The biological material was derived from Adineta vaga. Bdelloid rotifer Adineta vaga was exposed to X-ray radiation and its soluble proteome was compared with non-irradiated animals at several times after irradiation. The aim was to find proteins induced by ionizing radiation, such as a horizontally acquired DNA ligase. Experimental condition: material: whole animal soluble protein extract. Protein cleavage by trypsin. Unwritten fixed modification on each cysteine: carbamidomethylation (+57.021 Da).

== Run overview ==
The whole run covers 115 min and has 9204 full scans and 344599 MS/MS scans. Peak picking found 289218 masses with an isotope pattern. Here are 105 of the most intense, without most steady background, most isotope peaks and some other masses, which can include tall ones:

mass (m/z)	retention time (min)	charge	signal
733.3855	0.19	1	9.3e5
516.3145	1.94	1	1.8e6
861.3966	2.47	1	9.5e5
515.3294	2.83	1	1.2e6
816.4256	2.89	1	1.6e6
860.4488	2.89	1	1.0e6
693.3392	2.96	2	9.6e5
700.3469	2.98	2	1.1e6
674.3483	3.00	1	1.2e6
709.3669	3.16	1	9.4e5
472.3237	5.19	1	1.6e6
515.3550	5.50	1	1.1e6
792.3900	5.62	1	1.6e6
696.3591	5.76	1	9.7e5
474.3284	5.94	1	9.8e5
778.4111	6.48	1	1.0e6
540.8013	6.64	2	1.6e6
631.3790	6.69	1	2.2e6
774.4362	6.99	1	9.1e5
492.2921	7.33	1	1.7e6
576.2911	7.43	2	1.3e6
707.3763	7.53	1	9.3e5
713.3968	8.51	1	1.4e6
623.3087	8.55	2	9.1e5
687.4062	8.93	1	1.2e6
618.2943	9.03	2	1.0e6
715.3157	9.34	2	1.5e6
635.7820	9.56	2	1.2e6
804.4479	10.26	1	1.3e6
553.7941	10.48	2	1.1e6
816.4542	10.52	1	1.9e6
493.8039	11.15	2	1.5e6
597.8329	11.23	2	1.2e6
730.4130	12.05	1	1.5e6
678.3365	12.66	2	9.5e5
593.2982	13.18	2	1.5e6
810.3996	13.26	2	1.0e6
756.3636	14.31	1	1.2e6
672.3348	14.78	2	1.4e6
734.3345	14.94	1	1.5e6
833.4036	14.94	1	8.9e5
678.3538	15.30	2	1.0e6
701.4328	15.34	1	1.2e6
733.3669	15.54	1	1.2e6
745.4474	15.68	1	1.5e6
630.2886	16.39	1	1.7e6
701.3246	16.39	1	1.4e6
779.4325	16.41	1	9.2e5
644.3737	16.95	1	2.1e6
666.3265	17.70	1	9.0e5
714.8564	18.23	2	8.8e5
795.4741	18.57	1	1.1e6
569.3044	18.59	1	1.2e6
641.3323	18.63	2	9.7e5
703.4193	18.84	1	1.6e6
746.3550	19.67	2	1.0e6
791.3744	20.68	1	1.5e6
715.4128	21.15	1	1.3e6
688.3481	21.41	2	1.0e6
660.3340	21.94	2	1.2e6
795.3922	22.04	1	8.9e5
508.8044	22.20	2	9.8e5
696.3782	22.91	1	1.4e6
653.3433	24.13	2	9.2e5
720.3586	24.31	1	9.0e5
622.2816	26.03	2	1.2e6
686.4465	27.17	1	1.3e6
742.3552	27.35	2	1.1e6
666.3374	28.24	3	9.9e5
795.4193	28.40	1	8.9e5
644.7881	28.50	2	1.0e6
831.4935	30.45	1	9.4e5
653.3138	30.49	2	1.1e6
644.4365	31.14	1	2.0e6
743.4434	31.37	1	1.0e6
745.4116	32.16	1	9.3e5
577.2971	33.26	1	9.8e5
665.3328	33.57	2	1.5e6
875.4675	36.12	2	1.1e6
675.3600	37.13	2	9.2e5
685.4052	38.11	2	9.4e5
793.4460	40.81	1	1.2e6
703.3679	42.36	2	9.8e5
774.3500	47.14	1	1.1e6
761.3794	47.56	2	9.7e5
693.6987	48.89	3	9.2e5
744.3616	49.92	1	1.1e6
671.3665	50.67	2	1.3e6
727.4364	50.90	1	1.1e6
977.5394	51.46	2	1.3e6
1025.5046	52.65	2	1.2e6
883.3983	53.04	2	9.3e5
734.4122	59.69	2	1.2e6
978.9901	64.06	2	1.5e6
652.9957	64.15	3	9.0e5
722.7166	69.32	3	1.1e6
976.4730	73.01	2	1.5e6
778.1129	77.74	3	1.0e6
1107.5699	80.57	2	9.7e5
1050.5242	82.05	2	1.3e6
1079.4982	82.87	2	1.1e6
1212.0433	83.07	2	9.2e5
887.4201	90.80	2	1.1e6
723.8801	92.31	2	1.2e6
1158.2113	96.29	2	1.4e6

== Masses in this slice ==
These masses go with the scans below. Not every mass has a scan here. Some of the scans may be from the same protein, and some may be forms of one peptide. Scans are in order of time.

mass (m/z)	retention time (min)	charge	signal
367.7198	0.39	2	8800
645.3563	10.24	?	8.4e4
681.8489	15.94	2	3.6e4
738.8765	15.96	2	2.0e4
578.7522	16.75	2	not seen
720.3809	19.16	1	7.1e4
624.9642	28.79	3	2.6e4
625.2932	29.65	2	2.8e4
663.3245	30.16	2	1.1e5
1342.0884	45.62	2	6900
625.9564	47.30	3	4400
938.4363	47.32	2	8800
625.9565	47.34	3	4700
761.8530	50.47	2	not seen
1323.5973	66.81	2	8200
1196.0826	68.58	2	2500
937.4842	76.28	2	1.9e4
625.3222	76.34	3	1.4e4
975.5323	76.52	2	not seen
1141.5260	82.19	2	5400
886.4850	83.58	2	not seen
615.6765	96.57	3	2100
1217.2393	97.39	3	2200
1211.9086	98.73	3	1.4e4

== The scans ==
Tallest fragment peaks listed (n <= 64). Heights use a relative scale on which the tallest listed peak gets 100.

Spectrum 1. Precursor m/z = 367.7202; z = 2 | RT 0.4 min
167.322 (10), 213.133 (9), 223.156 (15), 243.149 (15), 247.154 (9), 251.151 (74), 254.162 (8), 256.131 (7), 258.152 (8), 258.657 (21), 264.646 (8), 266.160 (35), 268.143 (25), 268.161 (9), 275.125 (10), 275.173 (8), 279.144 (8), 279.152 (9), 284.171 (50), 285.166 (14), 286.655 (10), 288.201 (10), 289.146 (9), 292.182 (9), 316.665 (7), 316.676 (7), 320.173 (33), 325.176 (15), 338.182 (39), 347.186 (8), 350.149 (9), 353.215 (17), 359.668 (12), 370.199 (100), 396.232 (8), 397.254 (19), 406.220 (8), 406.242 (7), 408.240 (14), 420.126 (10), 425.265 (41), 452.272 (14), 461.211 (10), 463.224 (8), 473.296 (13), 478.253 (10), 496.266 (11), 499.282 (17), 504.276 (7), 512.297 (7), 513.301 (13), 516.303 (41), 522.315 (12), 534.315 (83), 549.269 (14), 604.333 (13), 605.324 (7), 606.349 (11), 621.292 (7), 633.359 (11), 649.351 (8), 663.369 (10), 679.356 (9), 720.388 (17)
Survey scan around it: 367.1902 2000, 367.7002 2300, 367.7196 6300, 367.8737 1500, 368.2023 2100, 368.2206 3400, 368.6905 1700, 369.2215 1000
Labelled peaks: none
First choice: none found

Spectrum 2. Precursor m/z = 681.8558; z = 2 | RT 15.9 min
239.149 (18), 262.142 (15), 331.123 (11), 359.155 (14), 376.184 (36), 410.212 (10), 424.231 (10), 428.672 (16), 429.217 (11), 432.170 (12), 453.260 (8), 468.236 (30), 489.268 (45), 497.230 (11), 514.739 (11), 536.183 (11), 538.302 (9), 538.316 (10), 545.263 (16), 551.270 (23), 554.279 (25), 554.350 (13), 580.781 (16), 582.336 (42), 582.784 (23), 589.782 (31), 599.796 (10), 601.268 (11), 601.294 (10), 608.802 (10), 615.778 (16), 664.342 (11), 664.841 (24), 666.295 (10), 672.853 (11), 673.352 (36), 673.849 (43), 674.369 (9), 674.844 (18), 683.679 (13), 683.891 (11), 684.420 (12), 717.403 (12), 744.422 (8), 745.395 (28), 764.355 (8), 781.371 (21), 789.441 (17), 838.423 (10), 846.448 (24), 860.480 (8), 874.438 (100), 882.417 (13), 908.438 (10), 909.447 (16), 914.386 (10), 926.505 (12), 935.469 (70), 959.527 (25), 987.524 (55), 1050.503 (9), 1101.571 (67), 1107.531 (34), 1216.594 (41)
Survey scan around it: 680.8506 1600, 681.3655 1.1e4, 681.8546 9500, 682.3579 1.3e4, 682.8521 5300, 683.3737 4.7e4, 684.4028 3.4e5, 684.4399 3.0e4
Labelled peaks: y2 (262.142), y3 (376.184), y4 (489.268), y6 (781.371), y7 (882.417), y9 (1107.531), b5 (582.336), b6 (745.395), b7 (874.438), b8 (987.524), b9 (1101.571), b10 (1216.594), b10²⁺ (608.802), y3-NH3 (359.155), y6-NH3 (764.355), y8-NH3²⁺ (497.230), y9-H2O²⁺ (545.263), b2-NH3 (239.149), b7-NH3²⁺ (429.217), b10-H2O²⁺ (599.796), a6 (717.403), a7 (846.448), a8 (959.527), prec-H2O²⁺ (672.853)
First choice: VRPQTYELNDK
How sure: near certain, 99%
Also possible: none

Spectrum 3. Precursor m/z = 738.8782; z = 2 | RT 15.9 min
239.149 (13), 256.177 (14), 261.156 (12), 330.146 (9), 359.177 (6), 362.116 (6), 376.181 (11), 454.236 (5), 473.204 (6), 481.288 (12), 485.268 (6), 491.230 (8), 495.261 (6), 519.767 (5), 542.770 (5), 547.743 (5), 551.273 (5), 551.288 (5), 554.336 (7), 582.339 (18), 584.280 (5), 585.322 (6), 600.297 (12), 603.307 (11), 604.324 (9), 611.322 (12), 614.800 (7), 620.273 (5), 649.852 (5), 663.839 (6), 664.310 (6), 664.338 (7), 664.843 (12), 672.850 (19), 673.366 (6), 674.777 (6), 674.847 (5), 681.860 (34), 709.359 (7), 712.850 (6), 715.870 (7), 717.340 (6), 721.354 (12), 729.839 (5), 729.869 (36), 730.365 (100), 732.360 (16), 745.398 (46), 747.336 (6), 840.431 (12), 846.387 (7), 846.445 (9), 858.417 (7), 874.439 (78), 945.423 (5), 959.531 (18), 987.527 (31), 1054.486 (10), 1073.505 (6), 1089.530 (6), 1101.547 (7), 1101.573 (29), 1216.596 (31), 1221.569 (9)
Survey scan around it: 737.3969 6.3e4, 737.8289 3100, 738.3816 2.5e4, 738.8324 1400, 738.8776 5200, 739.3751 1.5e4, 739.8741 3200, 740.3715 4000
Compared with scan 2, this peptide measures about 114.04 Da heavier. Shared peaks include scan 2's b5, b6, b7, b8, b9 and b10. Shifted by that mass: scan 2's y2 to 376.181 (y3 here), y4 to 603.307 (y5 here), y9 to 1221.569 (y10 here).
Labelled peaks: y2 (261.156), y3 (376.181), y5 (603.307), y6 (732.360), y10 (1221.569), b2 (256.177), b4 (481.288), b5 (582.339), b6 (745.398), b7 (874.439), b8 (987.527), b9 (1101.573), b9²⁺ (551.288), b10 (1216.596), b11²⁺ (672.850), y4-NH3 (473.204), b2-NH3 (239.149), b8-H2O²⁺ (485.268), b9-NH3²⁺ (542.770), b11-H2O²⁺ (663.839), b11-NH3²⁺ (664.338), a7 (846.445), a8 (959.531), prec-H2O²⁺ (729.869), prec-NH3²⁺ (730.365)
First choice: VRPQTYELNDKN
How sure: near certain, 99%
Also possible: none

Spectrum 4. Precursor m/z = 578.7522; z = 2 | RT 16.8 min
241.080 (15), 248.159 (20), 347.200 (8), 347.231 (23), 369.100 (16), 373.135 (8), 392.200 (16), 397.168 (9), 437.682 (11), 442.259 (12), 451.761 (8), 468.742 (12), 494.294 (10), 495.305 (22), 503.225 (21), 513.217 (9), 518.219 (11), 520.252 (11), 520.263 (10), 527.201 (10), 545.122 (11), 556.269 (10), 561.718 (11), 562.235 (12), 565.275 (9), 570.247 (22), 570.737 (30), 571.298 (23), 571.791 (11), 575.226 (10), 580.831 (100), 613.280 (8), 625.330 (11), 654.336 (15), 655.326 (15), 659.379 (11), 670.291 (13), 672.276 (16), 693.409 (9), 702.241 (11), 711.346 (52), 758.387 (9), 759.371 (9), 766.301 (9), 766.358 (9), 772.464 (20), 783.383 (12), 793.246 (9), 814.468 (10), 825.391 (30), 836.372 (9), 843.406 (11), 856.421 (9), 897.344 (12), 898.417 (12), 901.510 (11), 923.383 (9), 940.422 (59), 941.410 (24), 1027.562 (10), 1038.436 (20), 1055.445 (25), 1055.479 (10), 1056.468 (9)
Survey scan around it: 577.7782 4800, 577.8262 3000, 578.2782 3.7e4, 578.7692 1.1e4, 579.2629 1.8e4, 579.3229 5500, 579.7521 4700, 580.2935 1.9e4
Labelled peaks: y2 (248.159), y3 (347.231), y4 (494.294), y5 (654.336), y6 (711.346), y7 (825.391), y8 (940.422), y9 (1055.445), y8-NH3 (923.383), y9-NH3 (1038.436), b7-NH3 (793.246), prec-NH3²⁺ (570.247)
First choice: TDDNGCFVTK
How sure: near certain, 99%
Also possible: none

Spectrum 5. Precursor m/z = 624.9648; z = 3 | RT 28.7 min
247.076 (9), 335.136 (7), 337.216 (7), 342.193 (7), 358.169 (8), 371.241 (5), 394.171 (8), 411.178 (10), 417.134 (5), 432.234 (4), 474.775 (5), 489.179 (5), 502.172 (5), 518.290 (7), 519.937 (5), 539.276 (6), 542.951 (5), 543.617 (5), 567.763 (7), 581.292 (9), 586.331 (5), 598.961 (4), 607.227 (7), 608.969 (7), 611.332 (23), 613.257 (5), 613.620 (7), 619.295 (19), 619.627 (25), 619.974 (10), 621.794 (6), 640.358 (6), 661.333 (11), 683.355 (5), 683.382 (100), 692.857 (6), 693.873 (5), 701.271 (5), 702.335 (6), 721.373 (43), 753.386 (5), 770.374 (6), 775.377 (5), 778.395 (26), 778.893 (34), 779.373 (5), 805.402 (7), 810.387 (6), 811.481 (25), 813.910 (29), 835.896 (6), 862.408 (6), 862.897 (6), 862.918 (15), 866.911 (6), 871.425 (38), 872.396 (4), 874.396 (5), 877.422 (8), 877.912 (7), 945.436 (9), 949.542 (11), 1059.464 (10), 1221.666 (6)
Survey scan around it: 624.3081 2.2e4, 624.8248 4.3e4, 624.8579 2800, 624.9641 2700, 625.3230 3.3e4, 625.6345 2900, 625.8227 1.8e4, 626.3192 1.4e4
Labelled peaks: y3 (371.241), y6 (586.331), y7 (683.382), y7²⁺ (342.193), y8 (811.481), y9²⁺ (474.775), y10²⁺ (518.290), y11 (1221.666), y11²⁺ (611.332), y12²⁺ (692.857), y13²⁺ (721.373), y14²⁺ (778.395), y15²⁺ (813.910), y16²⁺ (871.425), b2 (247.076), b5 (489.179), y15-NH3²⁺ (805.402), y16-NH3²⁺ (862.918), prec-NH3³⁺ (619.295), internal-NGY (335.136), internal-WSH (411.178), internal-WSHK (539.276), prec-NH3³⁺ 13C (619.627), y14²⁺ 13C (778.893)
First choice: MDANGYWSHKPGGTPVR
How sure: near certain, 99%
Also possible: none

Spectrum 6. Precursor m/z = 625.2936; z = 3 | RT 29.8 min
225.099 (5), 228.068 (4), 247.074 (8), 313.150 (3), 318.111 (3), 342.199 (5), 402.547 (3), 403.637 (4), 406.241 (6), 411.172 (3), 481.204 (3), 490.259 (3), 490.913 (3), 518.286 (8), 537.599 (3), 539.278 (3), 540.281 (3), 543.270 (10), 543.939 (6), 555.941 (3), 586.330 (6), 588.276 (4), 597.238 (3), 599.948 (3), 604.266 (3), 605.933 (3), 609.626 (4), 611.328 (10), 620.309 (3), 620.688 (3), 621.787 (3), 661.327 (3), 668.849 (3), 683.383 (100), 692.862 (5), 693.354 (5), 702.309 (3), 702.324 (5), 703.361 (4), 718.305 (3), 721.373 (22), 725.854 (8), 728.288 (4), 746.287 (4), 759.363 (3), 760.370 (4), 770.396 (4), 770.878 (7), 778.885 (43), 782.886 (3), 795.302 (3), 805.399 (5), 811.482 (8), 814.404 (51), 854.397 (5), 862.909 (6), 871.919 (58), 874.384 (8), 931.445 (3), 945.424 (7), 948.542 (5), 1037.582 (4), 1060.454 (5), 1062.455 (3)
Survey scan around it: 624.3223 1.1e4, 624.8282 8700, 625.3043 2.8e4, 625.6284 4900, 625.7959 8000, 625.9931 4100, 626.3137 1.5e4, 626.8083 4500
Relative to scan 5, the neutral mass is about 0.99 Da heavier. Recurring here: scan 5's y6, y7, y7²⁺, y8, y10²⁺, y11²⁺, y12²⁺ and y13²⁺. Moved by the same mass, divided by the ion's charge: that scan's y14²⁺ to 778.885, y15²⁺ to 814.404, y16²⁺ to 871.919.
Labelled peaks: y6 (586.330), y7 (683.383), y7²⁺ (342.199), y8 (811.482), y8²⁺ (406.241), y9 (948.542), y10²⁺ (518.286), y11²⁺ (611.328), y12²⁺ (692.862), y13²⁺ (721.373), y14²⁺ (778.885), y15²⁺ (814.404), y15³⁺ (543.270), y16²⁺ (871.919), b2 (247.074), b3 (318.111), y15-H2O²⁺ (805.399), y16-H2O²⁺ (862.909), internal-SH (225.099), internal-PGGT (313.150)
First choice: MDAN[+0.9840]GYWSHKPGGTPVR
How sure: near certain, 99%
Also possible: none

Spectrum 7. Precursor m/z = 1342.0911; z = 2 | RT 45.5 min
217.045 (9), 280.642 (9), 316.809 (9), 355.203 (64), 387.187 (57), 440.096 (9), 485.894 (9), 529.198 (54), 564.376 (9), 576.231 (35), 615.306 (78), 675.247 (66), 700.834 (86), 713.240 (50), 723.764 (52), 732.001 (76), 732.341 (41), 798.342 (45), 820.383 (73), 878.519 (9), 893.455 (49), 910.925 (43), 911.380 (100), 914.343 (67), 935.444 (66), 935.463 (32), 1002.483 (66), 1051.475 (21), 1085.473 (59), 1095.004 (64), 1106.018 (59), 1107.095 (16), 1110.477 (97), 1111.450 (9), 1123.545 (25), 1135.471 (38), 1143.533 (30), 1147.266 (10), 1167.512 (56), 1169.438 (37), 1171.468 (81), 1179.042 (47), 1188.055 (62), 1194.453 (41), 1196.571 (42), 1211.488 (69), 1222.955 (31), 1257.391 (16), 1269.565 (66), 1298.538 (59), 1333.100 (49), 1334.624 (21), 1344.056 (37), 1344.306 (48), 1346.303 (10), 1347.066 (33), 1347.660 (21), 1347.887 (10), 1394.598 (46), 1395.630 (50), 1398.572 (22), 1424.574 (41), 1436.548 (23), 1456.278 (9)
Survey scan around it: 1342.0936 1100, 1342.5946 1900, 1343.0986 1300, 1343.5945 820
Labelled peaks: none
First choice: no confident match

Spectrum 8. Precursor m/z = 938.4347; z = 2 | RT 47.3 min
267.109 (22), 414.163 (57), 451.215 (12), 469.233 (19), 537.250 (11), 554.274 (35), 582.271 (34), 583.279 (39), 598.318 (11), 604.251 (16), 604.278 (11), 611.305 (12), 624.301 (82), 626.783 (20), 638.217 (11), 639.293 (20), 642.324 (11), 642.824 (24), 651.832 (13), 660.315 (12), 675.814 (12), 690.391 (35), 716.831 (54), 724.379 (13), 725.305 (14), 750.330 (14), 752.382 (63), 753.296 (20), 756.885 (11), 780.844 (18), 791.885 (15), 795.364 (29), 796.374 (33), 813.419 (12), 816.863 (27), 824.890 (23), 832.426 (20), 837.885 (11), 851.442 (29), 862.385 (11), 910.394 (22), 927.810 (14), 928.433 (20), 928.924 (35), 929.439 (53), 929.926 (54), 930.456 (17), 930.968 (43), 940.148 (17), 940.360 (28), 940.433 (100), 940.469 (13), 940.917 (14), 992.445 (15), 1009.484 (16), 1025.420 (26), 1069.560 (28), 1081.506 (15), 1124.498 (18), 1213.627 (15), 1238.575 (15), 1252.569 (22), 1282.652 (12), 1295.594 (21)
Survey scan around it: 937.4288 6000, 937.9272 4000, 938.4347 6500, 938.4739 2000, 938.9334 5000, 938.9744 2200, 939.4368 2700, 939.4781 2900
Labelled peaks: y3 (414.163), y5 (624.301), y7 (795.364), y8 (910.394), y9 (1025.420), y10 (1124.498), y14²⁺ (780.844), b5 (582.271), b6 (639.293), b7 (752.382), b8 (851.442), b10 (1081.506), b12 (1252.569), b12²⁺ (626.783), b15²⁺ (796.374), y2-H2O (267.109), a5 (554.274), a7 (724.379), prec-H2O²⁺ (929.439), prec-NH3²⁺ (929.926), internal-PIEE (469.233)
First choice: AMIEHGLVDDGNPIEEH
How sure: near certain, 99%
Also possible: none

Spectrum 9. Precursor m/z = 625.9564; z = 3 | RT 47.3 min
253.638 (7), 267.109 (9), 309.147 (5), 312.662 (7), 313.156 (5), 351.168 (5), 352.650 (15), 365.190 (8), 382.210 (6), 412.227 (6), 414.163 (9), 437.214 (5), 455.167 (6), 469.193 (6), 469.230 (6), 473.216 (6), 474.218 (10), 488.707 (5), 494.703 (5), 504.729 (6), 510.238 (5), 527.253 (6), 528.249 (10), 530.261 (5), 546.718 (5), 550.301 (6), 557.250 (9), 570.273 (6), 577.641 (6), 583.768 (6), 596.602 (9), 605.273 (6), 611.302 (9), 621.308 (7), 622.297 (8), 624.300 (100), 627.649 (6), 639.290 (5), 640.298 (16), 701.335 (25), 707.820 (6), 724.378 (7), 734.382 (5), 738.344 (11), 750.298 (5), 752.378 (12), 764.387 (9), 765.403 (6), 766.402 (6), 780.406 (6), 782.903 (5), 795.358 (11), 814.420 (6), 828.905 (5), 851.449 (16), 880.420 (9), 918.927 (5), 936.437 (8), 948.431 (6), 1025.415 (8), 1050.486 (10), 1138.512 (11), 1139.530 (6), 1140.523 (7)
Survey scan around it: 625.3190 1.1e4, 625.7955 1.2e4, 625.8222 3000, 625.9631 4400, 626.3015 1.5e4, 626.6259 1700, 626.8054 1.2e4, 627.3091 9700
Same neutral mass as scan 8, at another charge and at about the same time. The peaks in common include scan 8's b6, b7, b8, y3, y5, y7 and y9.
Labelled peaks: y3 (414.163), y4 (527.253), y5 (624.300), y6 (738.344), y7 (795.358), y9 (1025.415), b6 (639.290), b7 (752.378), b8 (851.449), b11 (1138.512), y2-H2O (267.109), y13-NH3²⁺ (707.820), a6 (611.302), a7 (724.378), internal-GNPI (382.210), internal-IEHG (437.214), internal-PIEE (469.230)
First choice: AMIEHGLVDDGNPIEEH
How sure: near certain, 99%
Also possible: none

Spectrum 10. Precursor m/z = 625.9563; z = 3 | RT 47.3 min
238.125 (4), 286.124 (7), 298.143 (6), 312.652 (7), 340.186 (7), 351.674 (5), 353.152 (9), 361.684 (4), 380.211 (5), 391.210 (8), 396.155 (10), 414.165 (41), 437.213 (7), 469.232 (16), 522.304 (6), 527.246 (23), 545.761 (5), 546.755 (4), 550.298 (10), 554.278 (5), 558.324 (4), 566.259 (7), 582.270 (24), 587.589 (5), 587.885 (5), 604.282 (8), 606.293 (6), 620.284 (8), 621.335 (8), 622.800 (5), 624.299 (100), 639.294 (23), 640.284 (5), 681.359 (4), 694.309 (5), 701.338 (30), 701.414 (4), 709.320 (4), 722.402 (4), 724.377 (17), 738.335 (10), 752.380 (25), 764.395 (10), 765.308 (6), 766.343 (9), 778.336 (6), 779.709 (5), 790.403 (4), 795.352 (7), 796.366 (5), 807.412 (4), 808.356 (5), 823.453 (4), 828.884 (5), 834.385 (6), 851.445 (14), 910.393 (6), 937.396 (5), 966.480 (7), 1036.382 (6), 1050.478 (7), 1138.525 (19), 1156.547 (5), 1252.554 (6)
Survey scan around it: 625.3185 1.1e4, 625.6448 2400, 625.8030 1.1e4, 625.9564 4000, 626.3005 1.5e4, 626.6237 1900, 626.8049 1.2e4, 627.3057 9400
The same precursor as scan 9 and at about the same time. Shared peaks include that scan's b7, b8, b11, y3, y4, y5, y6 and y7.
Labelled peaks: y3 (414.165), y4 (527.246), y5 (624.299), y5²⁺ (312.652), y6 (738.335), y7 (795.352), y8 (910.393), b5 (582.270), b6 (639.294), b7 (752.380), b8 (851.445), b9 (966.480), b11 (1138.525), b12 (1252.554), b15²⁺ (796.366), y3-H2O (396.155), y5-H2O (606.293), y7-NH3 (778.336), y15-NH3²⁺ (828.884), a5 (554.278), a7 (724.377), a8 (823.453), prec-NH3³⁺ (620.284), internal-PIE (340.186), internal-IEHG (437.213), internal-PIEE (469.232)
First choice: AMIEHGLVDDGNPIEEH
How sure: near certain, 99%
Also possible: none

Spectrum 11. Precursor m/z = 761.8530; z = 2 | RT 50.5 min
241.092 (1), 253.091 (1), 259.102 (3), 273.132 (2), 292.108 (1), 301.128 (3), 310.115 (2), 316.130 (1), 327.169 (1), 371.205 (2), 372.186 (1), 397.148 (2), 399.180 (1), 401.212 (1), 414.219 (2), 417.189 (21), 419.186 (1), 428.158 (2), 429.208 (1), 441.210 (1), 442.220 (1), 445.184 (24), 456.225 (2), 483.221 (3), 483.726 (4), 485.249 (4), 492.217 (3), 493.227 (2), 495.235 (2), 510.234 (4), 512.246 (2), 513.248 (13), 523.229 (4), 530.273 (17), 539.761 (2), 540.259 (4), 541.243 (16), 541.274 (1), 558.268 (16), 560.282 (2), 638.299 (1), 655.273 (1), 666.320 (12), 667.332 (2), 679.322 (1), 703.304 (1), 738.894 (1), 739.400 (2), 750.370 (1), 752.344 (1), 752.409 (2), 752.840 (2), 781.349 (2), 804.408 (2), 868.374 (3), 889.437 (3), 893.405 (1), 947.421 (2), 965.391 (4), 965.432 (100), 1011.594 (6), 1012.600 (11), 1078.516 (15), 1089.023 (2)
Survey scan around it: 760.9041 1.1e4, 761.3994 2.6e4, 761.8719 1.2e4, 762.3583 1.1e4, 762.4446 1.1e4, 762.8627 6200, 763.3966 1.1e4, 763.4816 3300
Labelled peaks: y5 (666.320), y6 (781.349), y7 (868.374), y8 (965.432), y8²⁺ (483.221), y9 (1078.516), y9²⁺ (539.761), b3 (259.102), b4 (445.184), b5 (558.268), y8-H2O (947.421), b3-H2O (241.092), b4-NH3 (428.158), b5-H2O (540.259), b5-NH3 (541.243), b6-NH3 (638.299), a4 (417.189), a5 (530.273), prec-H2O²⁺ (752.840), internal-NW (301.128), y8²⁺ 13C (483.726)
First choice: GSNWIPSDSFQER
How sure: near certain, 99%
Also possible: none

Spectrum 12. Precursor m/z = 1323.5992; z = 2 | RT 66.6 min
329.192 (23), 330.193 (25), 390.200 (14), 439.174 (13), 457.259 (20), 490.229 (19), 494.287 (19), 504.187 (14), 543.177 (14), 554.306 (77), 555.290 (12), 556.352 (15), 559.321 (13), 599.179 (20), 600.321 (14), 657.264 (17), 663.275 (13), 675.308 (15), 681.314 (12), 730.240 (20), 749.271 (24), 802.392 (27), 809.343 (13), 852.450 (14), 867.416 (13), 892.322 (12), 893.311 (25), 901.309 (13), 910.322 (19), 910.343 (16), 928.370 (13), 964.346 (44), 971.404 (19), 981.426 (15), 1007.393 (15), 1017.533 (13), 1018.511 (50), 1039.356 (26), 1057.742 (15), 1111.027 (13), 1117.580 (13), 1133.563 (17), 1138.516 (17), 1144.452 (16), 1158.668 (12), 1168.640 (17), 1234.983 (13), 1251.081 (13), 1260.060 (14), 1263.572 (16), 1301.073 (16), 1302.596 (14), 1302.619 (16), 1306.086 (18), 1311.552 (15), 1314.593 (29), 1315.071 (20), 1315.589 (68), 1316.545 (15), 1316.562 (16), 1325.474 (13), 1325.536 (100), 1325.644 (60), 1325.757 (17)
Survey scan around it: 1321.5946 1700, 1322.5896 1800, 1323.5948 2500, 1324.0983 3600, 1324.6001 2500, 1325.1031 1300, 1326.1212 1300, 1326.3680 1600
Labelled peaks: y3 (329.192), y4 (457.259), y5 (554.306), y9 (1017.533), b7 (910.343), b9 (1144.452), y22-NH3²⁺ (1251.081), b6-NH3 (730.240), b7-H2O (892.322), b7-NH3 (893.311), b8-NH3 (964.346), prec-H2O²⁺ (1314.593), prec-NH3²⁺ (1315.071)
First choice: QTENNCYAYGTDIVTNTFPQPGR
How sure: toss-up, 60%
Also possible: something unlisted, toss-up, 40%

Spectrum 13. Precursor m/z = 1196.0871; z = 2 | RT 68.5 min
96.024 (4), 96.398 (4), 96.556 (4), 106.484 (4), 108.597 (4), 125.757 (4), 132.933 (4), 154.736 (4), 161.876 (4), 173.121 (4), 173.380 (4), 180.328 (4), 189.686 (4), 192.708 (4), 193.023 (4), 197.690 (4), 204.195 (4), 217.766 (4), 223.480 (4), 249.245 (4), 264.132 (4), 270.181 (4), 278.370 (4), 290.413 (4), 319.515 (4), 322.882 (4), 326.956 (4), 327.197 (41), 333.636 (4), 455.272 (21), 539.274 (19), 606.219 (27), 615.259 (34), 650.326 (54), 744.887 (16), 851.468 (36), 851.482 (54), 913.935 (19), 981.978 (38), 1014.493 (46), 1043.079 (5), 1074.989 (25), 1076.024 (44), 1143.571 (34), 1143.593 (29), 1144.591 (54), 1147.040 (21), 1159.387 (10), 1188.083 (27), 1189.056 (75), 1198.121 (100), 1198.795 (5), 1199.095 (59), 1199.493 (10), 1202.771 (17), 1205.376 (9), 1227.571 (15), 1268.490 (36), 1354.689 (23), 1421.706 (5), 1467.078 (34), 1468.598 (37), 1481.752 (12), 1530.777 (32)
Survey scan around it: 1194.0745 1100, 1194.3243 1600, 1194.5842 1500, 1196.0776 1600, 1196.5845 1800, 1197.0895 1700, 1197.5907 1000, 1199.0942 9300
Labelled peaks: none
First choice: no confident match

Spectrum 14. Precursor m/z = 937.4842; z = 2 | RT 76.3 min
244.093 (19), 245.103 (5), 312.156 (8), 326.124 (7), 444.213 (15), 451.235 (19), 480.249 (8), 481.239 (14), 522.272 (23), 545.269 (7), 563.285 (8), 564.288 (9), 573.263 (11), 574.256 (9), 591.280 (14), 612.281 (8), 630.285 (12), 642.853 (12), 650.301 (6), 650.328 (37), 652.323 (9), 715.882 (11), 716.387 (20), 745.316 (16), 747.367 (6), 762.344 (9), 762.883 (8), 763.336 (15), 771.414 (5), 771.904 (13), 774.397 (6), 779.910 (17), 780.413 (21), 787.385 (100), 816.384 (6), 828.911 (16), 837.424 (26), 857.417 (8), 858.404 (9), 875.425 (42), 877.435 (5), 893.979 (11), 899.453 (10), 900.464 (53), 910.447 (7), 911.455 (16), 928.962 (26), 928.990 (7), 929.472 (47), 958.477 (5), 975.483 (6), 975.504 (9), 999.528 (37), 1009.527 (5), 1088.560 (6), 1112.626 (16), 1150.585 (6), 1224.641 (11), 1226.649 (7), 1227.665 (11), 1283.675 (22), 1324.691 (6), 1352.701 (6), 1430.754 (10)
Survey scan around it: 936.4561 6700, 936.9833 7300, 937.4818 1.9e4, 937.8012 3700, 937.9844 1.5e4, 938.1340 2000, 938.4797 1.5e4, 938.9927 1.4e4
Labelled peaks: y3 (451.235), y4 (522.272), y5 (650.328), y6 (787.385), y7 (900.464), y8 (999.528), y9 (1112.626), y10 (1226.649), y11 (1283.675), y12 (1430.754), y12²⁺ (715.882), y13²⁺ (779.910), y14²⁺ (837.424), y15²⁺ (893.979), b4 (444.213), b5 (591.280), b7 (762.344), b8 (875.425), b11 (1224.641), b12 (1352.701), y14-NH3²⁺ (828.911), b5-H2O (573.263), b5-NH3 (574.256), b6-H2O (630.285), b7-NH3 (745.316), b8-H2O (857.417), b8-NH3 (858.404), a5 (563.285), prec-NH3²⁺ (928.962), internal-DQ (244.093), y13²⁺ 13C (780.413), prec-NH3²⁺ 13C (929.472)
First choice: SLDQFGNLVLHQAFER
How sure: near certain, 99%
Also possible: none

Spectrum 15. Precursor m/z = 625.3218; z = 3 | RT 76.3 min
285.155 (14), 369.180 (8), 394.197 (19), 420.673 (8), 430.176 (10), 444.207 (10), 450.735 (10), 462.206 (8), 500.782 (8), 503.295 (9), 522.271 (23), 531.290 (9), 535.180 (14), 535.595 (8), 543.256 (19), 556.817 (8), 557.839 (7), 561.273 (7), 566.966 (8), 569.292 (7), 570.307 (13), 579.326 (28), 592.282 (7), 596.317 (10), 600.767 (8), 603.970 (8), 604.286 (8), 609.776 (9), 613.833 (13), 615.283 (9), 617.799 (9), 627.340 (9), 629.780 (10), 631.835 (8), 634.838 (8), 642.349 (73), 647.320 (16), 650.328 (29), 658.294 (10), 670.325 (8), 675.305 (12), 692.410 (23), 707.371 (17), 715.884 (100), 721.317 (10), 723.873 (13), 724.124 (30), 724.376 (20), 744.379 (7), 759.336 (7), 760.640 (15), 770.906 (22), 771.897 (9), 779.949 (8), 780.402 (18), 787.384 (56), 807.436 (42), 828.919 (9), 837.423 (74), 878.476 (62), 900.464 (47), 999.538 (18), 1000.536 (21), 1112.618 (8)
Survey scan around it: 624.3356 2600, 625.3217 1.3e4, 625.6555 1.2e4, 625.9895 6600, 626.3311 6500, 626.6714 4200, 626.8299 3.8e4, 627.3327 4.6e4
Same neutral mass as scan 14, at another charge and at about the same time. Recurring here: that scan's y4, y5, y6, y7, y8, y9, y12²⁺ and y14²⁺.
Labelled peaks: y4 (522.271), y5 (650.328), y6 (787.384), y6²⁺ (394.197), y7 (900.464), y7²⁺ (450.735), y8 (999.538), y9 (1112.618), y9²⁺ (556.817), y10²⁺ (613.833), y11²⁺ (642.349), y12²⁺ (715.884), y14²⁺ (837.423), y15³⁺ (596.317), b4 (444.207), y12-NH3²⁺ (707.371), y13-H2O²⁺ (770.906), y14-NH3²⁺ (828.919), internal-GNL (285.155), y8 13C (1000.536)
First choice: SLDQFGNLVLHQAFER
How sure: near certain, 99%
Also possible: none

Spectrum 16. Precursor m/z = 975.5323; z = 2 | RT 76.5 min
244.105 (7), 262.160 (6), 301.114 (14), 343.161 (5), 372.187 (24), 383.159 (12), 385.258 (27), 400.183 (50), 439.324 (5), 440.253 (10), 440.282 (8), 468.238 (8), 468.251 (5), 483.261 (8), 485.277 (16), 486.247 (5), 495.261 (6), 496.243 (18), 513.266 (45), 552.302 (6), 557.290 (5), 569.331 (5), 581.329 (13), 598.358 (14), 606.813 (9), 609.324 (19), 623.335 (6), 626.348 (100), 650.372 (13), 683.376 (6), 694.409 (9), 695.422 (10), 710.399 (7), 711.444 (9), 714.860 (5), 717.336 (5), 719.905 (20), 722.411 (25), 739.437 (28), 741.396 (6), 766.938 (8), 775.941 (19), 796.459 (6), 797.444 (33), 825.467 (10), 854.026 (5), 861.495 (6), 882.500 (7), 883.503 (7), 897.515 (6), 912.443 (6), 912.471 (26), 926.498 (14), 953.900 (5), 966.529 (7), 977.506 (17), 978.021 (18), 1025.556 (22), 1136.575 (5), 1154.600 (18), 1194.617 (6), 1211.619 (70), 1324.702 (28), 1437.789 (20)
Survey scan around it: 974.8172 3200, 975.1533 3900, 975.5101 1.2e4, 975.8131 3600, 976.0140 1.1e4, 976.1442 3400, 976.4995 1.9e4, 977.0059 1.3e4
Labelled peaks: y3 (385.258), y5 (650.372), y6 (797.444), y7 (912.471), y8 (1025.556), y9 (1154.600), y10 (1211.619), y11 (1324.702), y12 (1437.789), y13²⁺ (775.941), y14²⁺ (825.467), y15²⁺ (882.500), b3 (301.114), b4 (400.183), b5 (513.266), b6 (626.348), b7 (739.437), b8 (796.459), y12-H2O²⁺ (710.399), y13-H2O²⁺ (766.938), b4-NH3 (383.159), b5-H2O (495.261), b5-NH3 (496.243), b6-NH3 (609.324), b7-NH3 (722.411), a4 (372.187), a5 (485.277), a6 (598.358), a7 (711.444), prec-H2O²⁺ (966.529), internal-ENV (343.161)
First choice: GENVLLIGELDFHQPIR
How sure: near certain, 99%
Also possible: none

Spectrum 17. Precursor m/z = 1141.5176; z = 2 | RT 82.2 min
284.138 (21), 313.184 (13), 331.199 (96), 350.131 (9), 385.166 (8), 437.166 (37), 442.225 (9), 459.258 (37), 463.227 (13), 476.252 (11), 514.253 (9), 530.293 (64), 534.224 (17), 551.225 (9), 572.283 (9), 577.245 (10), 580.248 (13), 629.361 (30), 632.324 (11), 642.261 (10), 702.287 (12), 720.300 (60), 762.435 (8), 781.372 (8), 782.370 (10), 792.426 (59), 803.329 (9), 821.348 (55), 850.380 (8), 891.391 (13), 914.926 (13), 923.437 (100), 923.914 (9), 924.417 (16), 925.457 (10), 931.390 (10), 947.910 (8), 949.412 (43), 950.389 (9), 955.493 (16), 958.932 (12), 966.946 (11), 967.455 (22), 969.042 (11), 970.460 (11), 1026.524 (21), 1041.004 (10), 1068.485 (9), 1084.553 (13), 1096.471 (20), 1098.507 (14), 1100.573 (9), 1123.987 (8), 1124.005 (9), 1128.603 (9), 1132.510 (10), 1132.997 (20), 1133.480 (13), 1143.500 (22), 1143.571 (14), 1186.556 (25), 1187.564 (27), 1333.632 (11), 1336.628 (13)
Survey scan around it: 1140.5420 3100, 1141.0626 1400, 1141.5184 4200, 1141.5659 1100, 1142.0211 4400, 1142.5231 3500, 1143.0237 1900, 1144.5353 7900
Labelled peaks: y3 (331.199), y4 (459.258), y5 (530.293), y6 (629.361), y11 (1333.632), y15²⁺ (923.437), y16²⁺ (966.946), b3 (350.131), b4 (437.166), b5 (534.224), b6 (720.300), b7 (821.348), b8 (949.412), y3-H2O (313.184), y4-NH3 (442.225), y15-NH3²⁺ (914.926), b6-H2O (702.287), b7-H2O (803.329), b8-H2O (931.390), prec-H2O²⁺ (1132.510), prec-NH3²⁺ (1132.997), internal-PW (284.138), y16²⁺ 13C (967.455)
First choice: SDFSPWTQYCAYFVAQPSK
How sure: very likely, 95%
Also possible: none

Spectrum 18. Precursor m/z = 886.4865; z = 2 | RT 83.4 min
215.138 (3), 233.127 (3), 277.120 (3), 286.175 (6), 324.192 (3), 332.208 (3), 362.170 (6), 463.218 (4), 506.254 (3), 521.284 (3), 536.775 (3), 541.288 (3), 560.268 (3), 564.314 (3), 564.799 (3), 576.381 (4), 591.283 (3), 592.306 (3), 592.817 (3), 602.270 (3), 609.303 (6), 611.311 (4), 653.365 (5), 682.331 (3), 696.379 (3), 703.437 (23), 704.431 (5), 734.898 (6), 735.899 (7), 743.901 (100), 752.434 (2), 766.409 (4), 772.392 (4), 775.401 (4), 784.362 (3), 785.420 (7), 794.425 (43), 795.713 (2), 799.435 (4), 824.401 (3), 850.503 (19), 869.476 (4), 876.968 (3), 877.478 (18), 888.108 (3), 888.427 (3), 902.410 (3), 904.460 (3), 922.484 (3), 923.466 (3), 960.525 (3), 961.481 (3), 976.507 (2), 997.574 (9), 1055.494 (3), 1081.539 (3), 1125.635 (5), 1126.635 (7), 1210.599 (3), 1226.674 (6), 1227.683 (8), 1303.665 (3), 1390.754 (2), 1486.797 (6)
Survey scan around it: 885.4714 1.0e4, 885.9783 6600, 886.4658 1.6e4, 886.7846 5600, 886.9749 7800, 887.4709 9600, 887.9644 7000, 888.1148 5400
Labelled peaks: y7 (703.437), y8 (850.503), y9 (997.574), y10 (1125.635), y11 (1226.674), y13 (1486.797), y13²⁺ (743.901), y14²⁺ (794.425), b3 (286.175), b7 (775.401), y13-H2O²⁺ (734.898), y14-H2O²⁺ (785.420), b8-H2O (904.460), prec-H2O²⁺ (877.478), internal-LT (215.138), internal-TPY (362.170), internal-TPYT (463.218), y11 13C (1227.683)
First choice: ALTPYTQFFGATTLIK
How sure: very likely, 90%
Also possible: none

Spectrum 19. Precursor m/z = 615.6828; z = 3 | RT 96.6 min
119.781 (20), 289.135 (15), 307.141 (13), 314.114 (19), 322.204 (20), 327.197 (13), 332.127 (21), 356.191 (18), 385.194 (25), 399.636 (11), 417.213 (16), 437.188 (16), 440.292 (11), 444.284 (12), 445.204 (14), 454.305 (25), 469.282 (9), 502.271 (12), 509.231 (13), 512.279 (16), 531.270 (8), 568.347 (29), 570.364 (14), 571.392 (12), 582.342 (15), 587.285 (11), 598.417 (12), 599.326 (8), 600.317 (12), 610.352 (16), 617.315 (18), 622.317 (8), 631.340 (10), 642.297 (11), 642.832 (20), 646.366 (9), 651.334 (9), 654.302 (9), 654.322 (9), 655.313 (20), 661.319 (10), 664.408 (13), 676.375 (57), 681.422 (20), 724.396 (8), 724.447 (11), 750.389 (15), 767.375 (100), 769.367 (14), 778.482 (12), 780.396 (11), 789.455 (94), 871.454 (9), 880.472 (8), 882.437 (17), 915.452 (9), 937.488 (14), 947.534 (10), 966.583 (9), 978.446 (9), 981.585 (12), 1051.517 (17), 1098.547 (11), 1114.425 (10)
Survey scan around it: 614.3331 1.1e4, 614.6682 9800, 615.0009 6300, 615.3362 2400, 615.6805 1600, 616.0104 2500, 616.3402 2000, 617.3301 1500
Labelled peaks: y2 (307.141), y5 (654.302), y6 (767.375), y7 (880.472), y8 (937.488), y9 (1051.517), b4 (454.305), b5 (568.347), b6 (681.422), y2-H2O (289.135), b6-NH3 (664.408)
First choice: QILVNLLNGIIFAECK
How sure: near certain, 99%
Also possible: none

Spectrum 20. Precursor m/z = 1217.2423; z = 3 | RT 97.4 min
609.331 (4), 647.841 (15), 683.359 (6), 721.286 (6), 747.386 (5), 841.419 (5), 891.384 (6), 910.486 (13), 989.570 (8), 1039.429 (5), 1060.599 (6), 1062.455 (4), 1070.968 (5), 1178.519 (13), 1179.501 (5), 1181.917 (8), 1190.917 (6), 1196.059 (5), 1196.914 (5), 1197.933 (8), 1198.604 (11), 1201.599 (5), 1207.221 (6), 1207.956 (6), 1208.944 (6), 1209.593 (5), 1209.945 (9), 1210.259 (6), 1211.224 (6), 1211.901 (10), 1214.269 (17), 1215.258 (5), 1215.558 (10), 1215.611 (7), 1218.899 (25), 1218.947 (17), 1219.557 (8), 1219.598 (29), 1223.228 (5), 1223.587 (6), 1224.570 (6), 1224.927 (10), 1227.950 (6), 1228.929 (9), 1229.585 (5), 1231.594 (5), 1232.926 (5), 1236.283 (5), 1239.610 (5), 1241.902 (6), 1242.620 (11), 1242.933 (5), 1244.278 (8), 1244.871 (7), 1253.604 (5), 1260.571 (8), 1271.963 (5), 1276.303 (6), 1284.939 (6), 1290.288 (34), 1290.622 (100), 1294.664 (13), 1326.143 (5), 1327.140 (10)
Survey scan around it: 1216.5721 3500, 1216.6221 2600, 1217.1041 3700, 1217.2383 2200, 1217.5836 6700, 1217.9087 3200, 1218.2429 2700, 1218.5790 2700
Labelled peaks: y5 (609.331), y8 (910.486), y11 (1294.664), y11²⁺ (647.841), y12²⁺ (683.359), y13²⁺ (747.386), b7 (721.286), b9 (891.384), prec-H2O³⁺ (1211.224)
First choice: TSEGNTMGLM[+15.9949]YWQINDIWQAPTWSTIEYGLK
How sure: toss-up, 55%
Also possible: something unlisted, toss-up, 45%

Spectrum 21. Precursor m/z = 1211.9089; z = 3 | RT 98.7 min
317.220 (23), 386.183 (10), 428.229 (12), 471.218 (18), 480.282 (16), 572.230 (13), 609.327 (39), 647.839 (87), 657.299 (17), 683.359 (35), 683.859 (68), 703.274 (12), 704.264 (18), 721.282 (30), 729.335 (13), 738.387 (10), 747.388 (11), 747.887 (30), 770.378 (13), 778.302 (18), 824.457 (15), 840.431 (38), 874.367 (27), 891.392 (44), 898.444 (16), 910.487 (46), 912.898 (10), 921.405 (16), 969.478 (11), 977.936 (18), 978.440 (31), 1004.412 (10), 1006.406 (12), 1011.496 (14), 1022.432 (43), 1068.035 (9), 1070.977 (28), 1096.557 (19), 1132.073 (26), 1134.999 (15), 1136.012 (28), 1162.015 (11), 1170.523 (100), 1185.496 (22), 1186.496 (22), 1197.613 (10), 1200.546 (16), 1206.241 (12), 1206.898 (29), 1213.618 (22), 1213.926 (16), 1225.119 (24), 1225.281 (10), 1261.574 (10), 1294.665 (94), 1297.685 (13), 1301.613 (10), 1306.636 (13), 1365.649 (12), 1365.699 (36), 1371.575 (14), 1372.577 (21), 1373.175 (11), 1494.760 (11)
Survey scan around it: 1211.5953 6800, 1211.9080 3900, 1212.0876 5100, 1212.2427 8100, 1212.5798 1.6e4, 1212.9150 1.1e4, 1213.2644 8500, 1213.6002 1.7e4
Labelled peaks: y3 (317.220), y4 (480.282), y5 (609.327), y8 (910.487), y9 (1096.557), y10 (1197.613), y11 (1294.665), y11²⁺ (647.839), y12 (1365.699), y12²⁺ (683.359), y13²⁺ (747.388), y14²⁺ (840.431), y17²⁺ (1011.496), y18²⁺ (1068.035), y19²⁺ (1132.073), y20²⁺ (1225.119), y21²⁺ (1306.636), b7 (721.282), b8 (778.302), b9 (891.392), b10 (1022.432), b11 (1185.496), b12 (1371.575), y13-H2O²⁺ (738.387), b6-H2O (572.230), b7-H2O (703.274), b7-NH3 (704.264), b9-NH3 (874.367), b10-H2O (1004.412), prec-NH3³⁺ (1206.241), internal-WQA (386.183), internal-WQI (428.229), internal-QIND (471.218), b11 13C (1186.496), b12 13C (1372.577)
First choice: TSEGNTMGLMYWQINDIWQAPTWSTIEYGLK
How sure: near certain, 99%
Also possible: none

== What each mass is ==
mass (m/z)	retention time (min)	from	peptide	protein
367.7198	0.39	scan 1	unknown	-
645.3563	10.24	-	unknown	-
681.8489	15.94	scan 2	VRPQTYELNDK	Cystatin domain-containing protein (A0A814VGA6)
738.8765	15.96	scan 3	VRPQTYELNDKN	Cystatin domain-containing protein (A0A814VGA6)
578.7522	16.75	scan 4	TDDNGCFVTK	Uncharacterized protein (A0A815I605)
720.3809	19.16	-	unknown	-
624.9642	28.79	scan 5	MDANGYWSHKPGGTPVR	Uncharacterized protein (A0A815I605)
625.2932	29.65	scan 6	MDAN[+0.9840]GYWSHKPGGTPVR	Uncharacterized protein (A0A815I605)
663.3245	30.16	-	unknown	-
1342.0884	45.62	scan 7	unknown	-
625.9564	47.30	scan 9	AMIEHGLVDDGNPIEEH	LSM1
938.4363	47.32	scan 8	AMIEHGLVDDGNPIEEH	LSM1
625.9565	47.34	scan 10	AMIEHGLVDDGNPIEEH	LSM1
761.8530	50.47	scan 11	GSNWIPSDSFQER	beta-mannosidase (A0A813TZF1)
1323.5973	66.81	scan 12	QTENNCYAYGTDIVTNTFPQPGR (uncertain)	Uncharacterized protein (A0A815I605), if the peptide is right
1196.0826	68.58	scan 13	unknown	-
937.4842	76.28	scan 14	SLDQFGNLVLHQAFER	LSM1
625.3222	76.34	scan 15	SLDQFGNLVLHQAFER	LSM1
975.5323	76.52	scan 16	GENVLLIGELDFHQPIR	LSM1
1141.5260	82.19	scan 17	SDFSPWTQYCAYFVAQPSK	Uncharacterized protein (A0A815I605)
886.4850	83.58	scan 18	ALTPYTQFFGATTLIK	Exportin-7/Ran-binding protein 17 TPR repeats domain-containing protein (A0A814KUU8)
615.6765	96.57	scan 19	QILVNLLNGIIFAECK	Exportin-7/Ran-binding protein 17 TPR repeats domain-containing protein (A0A814KUU8)
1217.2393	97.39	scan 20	TSEGNTMGLM[+15.9949]YWQINDIWQAPTWSTIEYGLK (uncertain)	beta-mannosidase (A0A813TZF1), if the peptide is right
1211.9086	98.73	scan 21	TSEGNTMGLMYWQINDIWQAPTWSTIEYGLK	beta-mannosidase (A0A813TZF1)

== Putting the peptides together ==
- Scans 2 and 3: 2 peptides of Cystatin domain-containing protein (EDS130_LOCUS3152, A0A814VGA6, Adineta ricciae). These scans cover residues 139-150 of its 151 residues.
- Scans 4, 5, 6 and 17: 3 peptides of Uncharacterized protein (XAT740_LOCUS32058, A0A815I605, Adineta ricciae). These scans cover residues 171-180, 259-275 and 290-308 of its 312 residues. Scan 12 may belong here too.
- Scans 8, 9, 10, 14, 15 and 16: 3 peptides of U6 snRNA-associated Sm-like protein LSm1 (LSM1, A0A814U7I1, Adineta steineri). These scans cover residues 42-57, 76-92 and 124-140 of its 141 residues.
- Scans 11 and 21: 2 peptides of beta-mannosidase (BJG266_LOCUS6134, A0A813TZF1, Adineta steineri). These scans cover residues 1071-1083 and 1370-1400 of its 1614 residues. Scan 20 may belong here too.
- Scans 18 and 19: 2 peptides of Exportin-7/Ran-binding protein 17 TPR repeats domain-containing protein (EDS130_LOCUS14548, A0A814KUU8, Adineta ricciae). These scans cover residues 50-65 and 1076-1091 of its 1229 residues.